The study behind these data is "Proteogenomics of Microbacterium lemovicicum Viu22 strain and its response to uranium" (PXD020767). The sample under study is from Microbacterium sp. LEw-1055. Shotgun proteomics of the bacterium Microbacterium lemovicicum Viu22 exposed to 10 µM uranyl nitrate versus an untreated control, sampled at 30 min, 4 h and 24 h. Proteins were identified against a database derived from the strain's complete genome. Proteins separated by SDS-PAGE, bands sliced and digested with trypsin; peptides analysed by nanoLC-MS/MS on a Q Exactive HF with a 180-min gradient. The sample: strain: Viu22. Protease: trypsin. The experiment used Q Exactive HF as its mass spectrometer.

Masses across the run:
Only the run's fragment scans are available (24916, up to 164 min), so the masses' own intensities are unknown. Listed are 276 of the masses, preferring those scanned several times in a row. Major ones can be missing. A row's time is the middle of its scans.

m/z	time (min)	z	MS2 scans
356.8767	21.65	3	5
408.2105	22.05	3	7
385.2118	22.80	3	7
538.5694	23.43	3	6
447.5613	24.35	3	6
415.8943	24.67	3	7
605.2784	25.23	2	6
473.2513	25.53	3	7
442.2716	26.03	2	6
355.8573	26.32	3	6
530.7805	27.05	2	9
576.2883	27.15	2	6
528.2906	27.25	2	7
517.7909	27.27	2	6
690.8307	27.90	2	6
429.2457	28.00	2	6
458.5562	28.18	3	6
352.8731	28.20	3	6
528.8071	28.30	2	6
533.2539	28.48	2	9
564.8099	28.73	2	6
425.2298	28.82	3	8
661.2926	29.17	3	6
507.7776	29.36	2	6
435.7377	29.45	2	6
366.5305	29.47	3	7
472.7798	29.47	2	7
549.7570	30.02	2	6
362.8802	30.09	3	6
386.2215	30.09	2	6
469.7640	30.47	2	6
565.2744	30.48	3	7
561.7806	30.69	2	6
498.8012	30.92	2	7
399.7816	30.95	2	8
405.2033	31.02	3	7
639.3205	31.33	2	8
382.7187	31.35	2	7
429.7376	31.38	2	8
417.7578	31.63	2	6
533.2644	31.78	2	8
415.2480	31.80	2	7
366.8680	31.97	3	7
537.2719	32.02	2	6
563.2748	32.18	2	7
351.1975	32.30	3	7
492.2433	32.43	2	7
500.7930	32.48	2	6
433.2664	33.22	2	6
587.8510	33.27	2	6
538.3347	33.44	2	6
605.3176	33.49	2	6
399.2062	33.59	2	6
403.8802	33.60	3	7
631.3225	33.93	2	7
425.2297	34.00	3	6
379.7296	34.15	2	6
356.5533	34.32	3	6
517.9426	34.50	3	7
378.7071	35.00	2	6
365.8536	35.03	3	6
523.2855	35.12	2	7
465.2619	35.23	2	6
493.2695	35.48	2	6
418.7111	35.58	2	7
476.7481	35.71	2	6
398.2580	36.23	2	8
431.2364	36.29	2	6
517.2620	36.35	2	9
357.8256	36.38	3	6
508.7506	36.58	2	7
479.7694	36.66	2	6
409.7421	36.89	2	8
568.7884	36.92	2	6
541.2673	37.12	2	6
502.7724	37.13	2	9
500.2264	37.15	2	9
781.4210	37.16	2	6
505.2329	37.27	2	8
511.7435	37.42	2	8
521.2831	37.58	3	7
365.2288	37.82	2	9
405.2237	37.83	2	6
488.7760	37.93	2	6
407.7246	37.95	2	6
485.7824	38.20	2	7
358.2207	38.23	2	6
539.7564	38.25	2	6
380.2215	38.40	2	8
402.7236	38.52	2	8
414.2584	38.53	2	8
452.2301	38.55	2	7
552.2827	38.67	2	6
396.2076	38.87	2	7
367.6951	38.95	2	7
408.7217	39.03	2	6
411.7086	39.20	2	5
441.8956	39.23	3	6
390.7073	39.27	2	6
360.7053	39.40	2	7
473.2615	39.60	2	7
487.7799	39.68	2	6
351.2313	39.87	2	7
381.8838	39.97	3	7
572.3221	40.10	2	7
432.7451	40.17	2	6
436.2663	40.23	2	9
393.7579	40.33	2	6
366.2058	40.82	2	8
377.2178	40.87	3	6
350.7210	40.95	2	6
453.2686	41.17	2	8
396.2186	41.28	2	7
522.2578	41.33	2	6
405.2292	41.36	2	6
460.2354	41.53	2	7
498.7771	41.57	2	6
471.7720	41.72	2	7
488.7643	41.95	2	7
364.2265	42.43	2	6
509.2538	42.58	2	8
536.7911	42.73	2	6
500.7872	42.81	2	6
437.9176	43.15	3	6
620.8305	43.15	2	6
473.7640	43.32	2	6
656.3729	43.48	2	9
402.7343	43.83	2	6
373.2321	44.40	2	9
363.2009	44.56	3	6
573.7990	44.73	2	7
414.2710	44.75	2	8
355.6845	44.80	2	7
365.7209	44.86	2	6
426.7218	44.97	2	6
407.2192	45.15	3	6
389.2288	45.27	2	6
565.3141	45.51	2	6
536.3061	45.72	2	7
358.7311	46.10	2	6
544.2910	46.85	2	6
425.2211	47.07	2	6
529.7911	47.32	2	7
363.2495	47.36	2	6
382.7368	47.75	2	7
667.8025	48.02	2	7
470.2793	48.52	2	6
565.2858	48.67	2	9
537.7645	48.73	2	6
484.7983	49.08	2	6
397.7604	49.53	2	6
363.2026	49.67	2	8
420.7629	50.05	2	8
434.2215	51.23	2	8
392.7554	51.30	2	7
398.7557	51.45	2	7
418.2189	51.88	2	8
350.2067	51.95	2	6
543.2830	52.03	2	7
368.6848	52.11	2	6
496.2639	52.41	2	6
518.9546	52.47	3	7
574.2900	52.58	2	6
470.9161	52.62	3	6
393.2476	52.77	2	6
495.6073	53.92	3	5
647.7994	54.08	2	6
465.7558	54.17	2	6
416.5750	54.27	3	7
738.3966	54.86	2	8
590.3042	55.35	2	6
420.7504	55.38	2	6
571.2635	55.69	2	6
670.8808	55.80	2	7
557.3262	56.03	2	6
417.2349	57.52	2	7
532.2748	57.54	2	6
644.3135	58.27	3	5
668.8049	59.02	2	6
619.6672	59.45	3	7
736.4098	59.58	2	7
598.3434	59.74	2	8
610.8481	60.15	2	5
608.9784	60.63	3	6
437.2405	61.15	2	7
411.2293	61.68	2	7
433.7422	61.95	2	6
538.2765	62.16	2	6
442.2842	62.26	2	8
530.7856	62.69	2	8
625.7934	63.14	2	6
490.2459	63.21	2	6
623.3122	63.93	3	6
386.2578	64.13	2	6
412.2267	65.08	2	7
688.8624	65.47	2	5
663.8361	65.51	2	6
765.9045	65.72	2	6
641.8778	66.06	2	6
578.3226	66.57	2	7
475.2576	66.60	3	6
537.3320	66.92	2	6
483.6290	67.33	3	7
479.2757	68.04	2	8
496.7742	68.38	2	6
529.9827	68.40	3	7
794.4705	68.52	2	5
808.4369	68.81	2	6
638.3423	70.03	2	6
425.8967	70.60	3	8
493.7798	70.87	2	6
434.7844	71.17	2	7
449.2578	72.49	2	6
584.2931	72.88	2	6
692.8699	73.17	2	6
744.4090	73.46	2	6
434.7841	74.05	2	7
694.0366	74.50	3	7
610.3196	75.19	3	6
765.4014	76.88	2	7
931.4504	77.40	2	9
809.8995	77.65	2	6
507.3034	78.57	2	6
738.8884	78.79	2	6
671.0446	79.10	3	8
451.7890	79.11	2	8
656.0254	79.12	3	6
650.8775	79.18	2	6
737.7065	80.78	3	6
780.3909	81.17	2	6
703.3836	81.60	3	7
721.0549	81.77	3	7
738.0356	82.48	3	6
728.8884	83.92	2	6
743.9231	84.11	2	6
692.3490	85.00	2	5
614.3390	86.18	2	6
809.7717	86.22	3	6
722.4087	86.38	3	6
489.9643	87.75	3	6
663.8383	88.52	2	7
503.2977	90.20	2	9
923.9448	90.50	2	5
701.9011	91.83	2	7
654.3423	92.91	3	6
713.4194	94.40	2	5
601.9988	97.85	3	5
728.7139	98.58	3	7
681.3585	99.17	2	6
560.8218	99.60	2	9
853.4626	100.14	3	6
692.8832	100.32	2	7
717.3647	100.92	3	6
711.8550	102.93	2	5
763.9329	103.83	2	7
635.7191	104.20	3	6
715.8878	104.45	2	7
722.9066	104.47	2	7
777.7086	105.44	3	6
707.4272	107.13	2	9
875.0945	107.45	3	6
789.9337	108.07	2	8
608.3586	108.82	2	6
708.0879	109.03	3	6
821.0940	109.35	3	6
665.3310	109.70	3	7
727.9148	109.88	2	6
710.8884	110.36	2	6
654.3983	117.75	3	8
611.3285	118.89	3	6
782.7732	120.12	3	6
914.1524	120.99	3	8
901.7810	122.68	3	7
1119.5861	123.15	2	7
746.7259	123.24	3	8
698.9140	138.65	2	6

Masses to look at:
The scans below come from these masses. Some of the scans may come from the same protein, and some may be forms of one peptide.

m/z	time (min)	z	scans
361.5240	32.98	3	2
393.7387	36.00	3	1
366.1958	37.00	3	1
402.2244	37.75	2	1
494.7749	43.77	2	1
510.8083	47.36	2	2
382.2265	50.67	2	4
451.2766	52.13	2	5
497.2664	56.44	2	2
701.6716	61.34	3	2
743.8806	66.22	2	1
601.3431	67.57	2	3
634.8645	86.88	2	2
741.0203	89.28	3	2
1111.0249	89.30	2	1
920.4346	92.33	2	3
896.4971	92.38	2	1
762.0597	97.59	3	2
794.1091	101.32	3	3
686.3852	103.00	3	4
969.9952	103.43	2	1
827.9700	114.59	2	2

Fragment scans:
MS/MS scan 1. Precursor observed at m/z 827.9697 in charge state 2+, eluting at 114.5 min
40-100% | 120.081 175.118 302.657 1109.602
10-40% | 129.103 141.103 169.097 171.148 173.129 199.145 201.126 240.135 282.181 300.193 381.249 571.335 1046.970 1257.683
Peak labels: y1 at 175.118, y4 at 571.335, y9 at 1109.602, b2 at 199.145, b3 at 300.193, b3-18 at 282.181, b4-18 at 381.249, a2 at 171.148, int. PA-28 at 141.103, int. PA at 169.097, imm(F) at 120.081
Likeliest peptide: VVTVFPAQLEPWIR
Confidence: very likely

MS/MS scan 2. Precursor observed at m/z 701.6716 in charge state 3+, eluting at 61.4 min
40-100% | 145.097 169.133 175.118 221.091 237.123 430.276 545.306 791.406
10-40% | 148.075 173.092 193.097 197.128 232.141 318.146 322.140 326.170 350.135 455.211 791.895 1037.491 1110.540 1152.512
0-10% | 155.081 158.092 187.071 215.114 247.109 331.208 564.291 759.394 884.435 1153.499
Peak labels: y1 at 175.118, y2 at 232.141, y3 at 331.208, y4 at 430.276, y5 at 545.306, y7 at 759.394, y10(2+) at 564.291, y14(2+) at 791.406, y16(2+) at 884.435, b2 at 173.092, y1-17 at 158.092, y2-17 at 215.114, y10-17 at 1110.540, b2-18 at 155.081, b3-18 at 318.146, a2 at 145.097, int. PV-28 at 169.133, int. GE at 187.071, int. YG-28 at 193.097, int. PV at 197.128, int. YG at 221.091, int. TYG at 322.140, int. EPV at 326.170, int. YGE at 350.135, int. EPVE at 455.211
Likeliest peptide: ATYGEPVEEPRDVDDVVGR
Confidence: near certain

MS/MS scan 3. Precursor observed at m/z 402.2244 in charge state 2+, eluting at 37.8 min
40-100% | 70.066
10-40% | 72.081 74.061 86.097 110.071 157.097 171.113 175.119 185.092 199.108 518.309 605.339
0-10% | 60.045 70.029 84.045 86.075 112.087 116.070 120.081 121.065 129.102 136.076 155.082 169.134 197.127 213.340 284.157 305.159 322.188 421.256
Peak labels: y1 at 175.119, y2 at 322.188, y3 at 421.256, y4 at 518.309, y5 at 605.339, b2 at 199.108, y2-17 at 305.159, a1 at 74.061, a2 at 171.113, int. PS-28 at 157.097, int. PV-28 at 169.134, int. PS at 185.092, int. PV at 197.127, imm(S) at 60.045, imm(P) at 70.066, imm(V) at 72.081, imm(R-17) at 112.087, imm(F) at 120.081
Likeliest peptide: TPSPVFR
Confidence: near certain

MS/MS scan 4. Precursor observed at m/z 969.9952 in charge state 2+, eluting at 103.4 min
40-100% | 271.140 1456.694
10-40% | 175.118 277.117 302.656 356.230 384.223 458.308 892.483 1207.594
Peak labels: y1 at 175.118, y4 at 458.308, y14 at 1456.694, b4 at 271.140, b5 at 384.223, a5 at 356.230
Likeliest peptide: GGGVLVPDGDEDALADALVR
Confidence: very likely

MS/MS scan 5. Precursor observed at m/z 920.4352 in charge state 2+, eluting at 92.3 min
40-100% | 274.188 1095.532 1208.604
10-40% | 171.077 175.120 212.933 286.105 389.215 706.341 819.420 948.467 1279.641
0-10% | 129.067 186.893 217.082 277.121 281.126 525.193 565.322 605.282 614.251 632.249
Peak labels: y1 at 175.120, y2 at 274.188, y3 at 389.215, y5 at 605.282, y6 at 706.341, y7 at 819.420, y8 at 948.467, y9 at 1095.532, y10 at 1208.604, y11 at 1279.641, b2 at 129.067, b7 at 632.249, b7-18 at 614.251, int. TD at 217.082, int. FE at 277.121
Likeliest peptide: GASTDEAIFEITTDDVR
Confidence: near certain

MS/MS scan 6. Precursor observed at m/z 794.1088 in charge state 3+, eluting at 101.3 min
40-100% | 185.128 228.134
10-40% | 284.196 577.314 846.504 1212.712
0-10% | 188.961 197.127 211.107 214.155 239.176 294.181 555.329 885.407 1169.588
Peak labels: y2 at 294.181, y4 at 577.314, y6 at 846.504, b2 at 185.128, b3 at 284.196, int. PV at 197.127, int. VQ at 228.134
Likeliest peptide: AIVQLAADRDDLGPVLRPWFK
Confidence: very likely

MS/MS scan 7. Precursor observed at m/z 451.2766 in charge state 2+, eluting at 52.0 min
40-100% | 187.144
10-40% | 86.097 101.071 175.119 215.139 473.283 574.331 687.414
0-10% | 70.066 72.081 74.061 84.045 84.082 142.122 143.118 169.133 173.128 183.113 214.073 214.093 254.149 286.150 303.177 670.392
Peak labels: y1 at 175.119, y2 at 303.177, y4 at 473.283, y5 at 574.331, y6 at 687.414, b2 at 215.139, y2-17 at 286.150, y6-17 at 670.392, a1 at 74.061, a2 at 187.144, imm(Q-17) at 84.045, imm(L/I) at 86.097, imm(Q) at 101.071
Likeliest peptide: TLLTGIQR
Confidence: near certain

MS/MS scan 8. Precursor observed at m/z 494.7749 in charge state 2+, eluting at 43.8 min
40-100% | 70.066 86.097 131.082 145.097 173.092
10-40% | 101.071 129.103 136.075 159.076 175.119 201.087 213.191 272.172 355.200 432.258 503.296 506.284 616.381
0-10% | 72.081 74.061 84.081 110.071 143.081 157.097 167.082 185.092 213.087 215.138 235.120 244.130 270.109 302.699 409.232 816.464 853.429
Peak labels: y1 at 175.119, y4 at 432.258, y5 at 503.296, y6 at 616.381, y8 at 816.464, b2 at 173.092, b3 at 244.130, a1 at 74.061, a2 at 145.097, int. AA at 143.081, int. AE at 201.087, imm(L/I) at 86.097
Likeliest peptide: TAAEIAGSLR
Confidence: near certain

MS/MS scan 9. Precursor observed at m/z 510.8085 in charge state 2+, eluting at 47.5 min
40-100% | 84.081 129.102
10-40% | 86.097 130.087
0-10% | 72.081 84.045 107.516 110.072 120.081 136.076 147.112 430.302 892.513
Peak labels: y1 at 147.112, y4 at 430.302, y8 at 892.513, y1-18 at 129.102, y1-17 at 130.087, imm(V) at 72.081, imm(E-18) at 84.045, imm(K-17) at 84.081, imm(L/I) at 86.097, imm(Y) at 136.076
Likeliest peptide: KYAEVLGLK
Confidence: very likely

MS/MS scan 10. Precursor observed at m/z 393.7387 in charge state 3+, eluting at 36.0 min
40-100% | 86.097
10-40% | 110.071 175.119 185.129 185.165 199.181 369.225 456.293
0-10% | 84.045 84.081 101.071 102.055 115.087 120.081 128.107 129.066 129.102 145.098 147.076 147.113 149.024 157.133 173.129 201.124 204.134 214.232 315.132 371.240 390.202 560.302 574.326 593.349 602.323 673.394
Peak labels: none made
Likeliest peptide: unassigned

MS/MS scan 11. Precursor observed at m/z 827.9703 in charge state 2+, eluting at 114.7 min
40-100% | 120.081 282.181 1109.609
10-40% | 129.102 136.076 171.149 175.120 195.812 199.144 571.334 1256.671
Same precursor as scan 1 and at about the same time. Recurring here: scan 1's b2, y1, y4 and y9.
Peak labels: y1 at 175.120, y4 at 571.334, y9 at 1109.609, y10 at 1256.671, b2 at 199.144, b3-18 at 282.181, a2 at 171.149, imm(F) at 120.081
Likeliest peptide: VVTVFPAQLEPWIR
Confidence: very likely

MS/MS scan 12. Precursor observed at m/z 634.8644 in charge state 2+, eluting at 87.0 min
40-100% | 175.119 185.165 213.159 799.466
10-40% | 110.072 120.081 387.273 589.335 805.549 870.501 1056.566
Peak labels: y1 at 175.119, y3 at 387.273, y5 at 589.335, y7 at 799.466, y8 at 870.501, y10 at 1056.566, b2 at 213.159, a2 at 185.165
Likeliest peptide: VLADAPLSDLVR
Confidence: near certain

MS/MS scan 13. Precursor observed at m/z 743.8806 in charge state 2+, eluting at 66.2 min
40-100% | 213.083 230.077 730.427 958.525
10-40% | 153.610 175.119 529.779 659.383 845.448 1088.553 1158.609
Peak labels: y1 at 175.119, y6 at 659.383, y7 at 730.427, y8 at 845.448, y9 at 958.525, y11 at 1158.609, b3 at 230.077
Likeliest peptide: GGDVAELDATVVGQR
Confidence: near certain

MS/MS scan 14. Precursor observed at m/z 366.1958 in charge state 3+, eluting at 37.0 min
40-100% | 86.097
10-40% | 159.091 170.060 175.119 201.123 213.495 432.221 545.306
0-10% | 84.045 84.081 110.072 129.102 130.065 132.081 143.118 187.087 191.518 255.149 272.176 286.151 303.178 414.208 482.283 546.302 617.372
Peak labels: y1 at 175.119, y3 at 303.178, y4 at 432.221, b2 at 201.123, y3-17 at 286.151, y4-18 at 414.208, imm(E-18) at 84.045, imm(L/I) at 86.097, imm(H) at 110.072
Likeliest peptide: LSLHVDEAGR
Confidence: likely

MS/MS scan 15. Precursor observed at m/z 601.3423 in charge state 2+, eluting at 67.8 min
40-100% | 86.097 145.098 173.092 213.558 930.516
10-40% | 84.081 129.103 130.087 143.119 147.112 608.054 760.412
Peak labels: y1 at 147.112, y8 at 760.412, y10 at 930.516, b2 at 173.092, y1-18 at 129.103, y1-17 at 130.087, a2 at 145.098, imm(K-17) at 84.081, imm(L/I) at 86.097
Likeliest peptide: TAVGIDIGGTGIK
Confidence: very likely

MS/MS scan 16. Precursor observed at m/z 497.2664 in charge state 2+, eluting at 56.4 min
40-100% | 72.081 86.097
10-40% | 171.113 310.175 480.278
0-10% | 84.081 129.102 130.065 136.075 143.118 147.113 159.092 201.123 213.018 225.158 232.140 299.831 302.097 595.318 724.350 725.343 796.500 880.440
Peak labels: y1 at 147.113, y2 at 310.175, y4 at 480.278, y6 at 724.350, y8 at 880.440, b2 at 171.113, y1-18 at 129.102, a2 at 143.118, int. EDG at 302.097, imm(V) at 72.081, imm(K-17) at 84.081, imm(L/I) at 86.097, imm(Y) at 136.075
Likeliest peptide: LGVEDGLYK
Confidence: near certain

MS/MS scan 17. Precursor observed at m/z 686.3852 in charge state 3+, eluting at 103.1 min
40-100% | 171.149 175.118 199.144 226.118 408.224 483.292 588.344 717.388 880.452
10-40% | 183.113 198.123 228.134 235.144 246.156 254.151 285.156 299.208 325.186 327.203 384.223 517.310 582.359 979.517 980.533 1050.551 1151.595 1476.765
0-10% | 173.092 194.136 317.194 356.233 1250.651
Peak labels: y1 at 175.118, y2 at 246.156, y3 at 317.194, y5 at 517.310, y6 at 588.344, y7 at 717.388, y8 at 880.452, y9 at 979.517, y10 at 1050.551, y11 at 1151.595, b2 at 199.144, b4 at 327.203, b6 at 483.292, b7 at 582.359, a2 at 171.149, a4 at 299.208, int. TA at 173.092, int. PQ-28 at 198.123, int. PQ at 226.118, int. QV at 228.134, int. GVP at 254.151, int. AGVG at 285.156, int. VPQ at 325.186
Likeliest peptide: VVAGVGVPQVTAVYEASLAAR
Confidence: near certain

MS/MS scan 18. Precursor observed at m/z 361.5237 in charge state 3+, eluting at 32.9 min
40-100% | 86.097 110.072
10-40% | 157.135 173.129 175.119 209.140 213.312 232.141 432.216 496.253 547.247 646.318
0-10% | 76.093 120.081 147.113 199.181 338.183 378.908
Peak labels: y1 at 175.119, y2 at 232.141, y4 at 432.216, y5 at 547.247, y6 at 646.318, int. SLH at 338.183, imm(L/I) at 86.097, imm(H) at 110.072
Likeliest peptide: VSLHVDAEGR
Confidence: near certain

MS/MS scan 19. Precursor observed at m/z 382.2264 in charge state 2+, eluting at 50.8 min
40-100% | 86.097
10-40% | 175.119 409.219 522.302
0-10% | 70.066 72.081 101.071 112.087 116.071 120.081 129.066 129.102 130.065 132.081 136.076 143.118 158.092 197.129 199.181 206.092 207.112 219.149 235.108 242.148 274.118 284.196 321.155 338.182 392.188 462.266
Peak labels: y1 at 175.119, y2 at 338.182, y3 at 409.219, y4 at 522.302, b2 at 129.066, b3 at 242.148, y1-17 at 158.092, y2-17 at 321.155, y3-17 at 392.188, a2 at 101.071, int. AY-28 at 207.112, int. AY at 235.108, int. GLL at 284.196, imm(L/I) at 86.097, imm(R-17) at 112.087, imm(Y) at 136.076
Likeliest peptide: AGLLAYR
Confidence: likely

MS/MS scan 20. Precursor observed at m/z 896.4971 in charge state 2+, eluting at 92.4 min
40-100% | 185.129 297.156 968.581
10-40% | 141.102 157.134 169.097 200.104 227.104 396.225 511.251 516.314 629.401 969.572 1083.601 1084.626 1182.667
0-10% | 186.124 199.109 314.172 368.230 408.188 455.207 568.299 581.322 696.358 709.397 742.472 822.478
Peak labels: y4 at 516.314, y5 at 629.401, y6 at 742.472, y8 at 968.581, y9 at 1083.601, y10 at 1182.667, b2 at 185.129, b3 at 314.172, b7 at 709.397, a2 at 157.134, int. PA-28 at 141.102, int. PA at 169.097, int. EP-28 at 199.109, int. AQ at 200.104, int. EP at 227.104, int. PAQ at 297.156, int. PAQV at 396.225, int. PAQVD at 511.251
Likeliest peptide: LAEPAQVDPELLQQLK
Confidence: near certain

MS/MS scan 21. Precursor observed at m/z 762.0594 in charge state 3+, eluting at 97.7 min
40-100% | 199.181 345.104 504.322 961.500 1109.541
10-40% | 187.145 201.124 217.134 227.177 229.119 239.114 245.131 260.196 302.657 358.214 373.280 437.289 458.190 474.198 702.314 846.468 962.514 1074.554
Peak labels: none made
Likeliest peptide: none found

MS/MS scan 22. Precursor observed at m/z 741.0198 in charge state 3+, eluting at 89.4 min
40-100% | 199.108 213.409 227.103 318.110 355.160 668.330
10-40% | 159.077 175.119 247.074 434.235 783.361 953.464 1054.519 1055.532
Peak labels: y1 at 175.119, y4 at 434.235, y6 at 668.330, y7 at 783.361, y9 at 953.464, y10 at 1054.519, b3 at 318.110, a2 at 159.077, int. PE-28 at 199.108, int. PE at 227.103, int. DM at 247.074, int. PEQ at 355.160
Likeliest peptide: ADMDALPVPEQTGLDYASTAR
Confidence: very likely

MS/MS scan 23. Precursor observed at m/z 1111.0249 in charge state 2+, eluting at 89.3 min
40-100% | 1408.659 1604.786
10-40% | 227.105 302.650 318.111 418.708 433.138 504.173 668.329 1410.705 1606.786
Peak labels: y6 at 668.329, y13 at 1408.659, y15 at 1604.786, b3 at 318.111, b4 at 433.138, b5 at 504.173
Likeliest peptide: ADMDALPVPEQTGLDYASTAR
Confidence: very likely

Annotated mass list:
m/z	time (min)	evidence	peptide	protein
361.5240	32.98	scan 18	VSLHVDAEGR	-
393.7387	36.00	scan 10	unassigned	-
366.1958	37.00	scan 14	LSLHVDEAGR (uncertain)	23S rRNA methyltransferase (A0A147ENR3), if the peptide is right
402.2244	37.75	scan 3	TPSPVFR	upp
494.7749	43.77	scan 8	TAAEIAGSLR	-
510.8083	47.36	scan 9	KYAEVLGLK	-
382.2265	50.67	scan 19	AGLLAYR (uncertain)	-
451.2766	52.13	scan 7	TLLTGIQR	-
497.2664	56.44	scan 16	LGVEDGLYK	-
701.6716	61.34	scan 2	ATYGEPVEEPRDVDDVVGR	-
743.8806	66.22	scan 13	GGDVAELDATVVGQR	-
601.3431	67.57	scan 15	TAVGIDIGGTGIK	-
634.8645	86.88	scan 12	VLADAPLSDLVR	-
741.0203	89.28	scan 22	ADMDALPVPEQTGLDYASTAR	-
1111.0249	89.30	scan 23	ADMDALPVPEQTGLDYASTAR	-
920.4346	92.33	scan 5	GASTDEAIFEITTDDVR	-
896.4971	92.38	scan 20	LAEPAQVDPELLQQLK	DtxR family transcriptional regulator (A0A4Y3QJ04)
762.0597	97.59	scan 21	unassigned	-
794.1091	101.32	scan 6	AIVQLAADRDDLGPVLRPWFK	-
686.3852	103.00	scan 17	VVAGVGVPQVTAVYEASLAAR	a variant or close relative of guaB
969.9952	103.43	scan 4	GGGVLVPDGDEDALADALVR	-
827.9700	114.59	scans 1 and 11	VVTVFPAQLEPWIR	-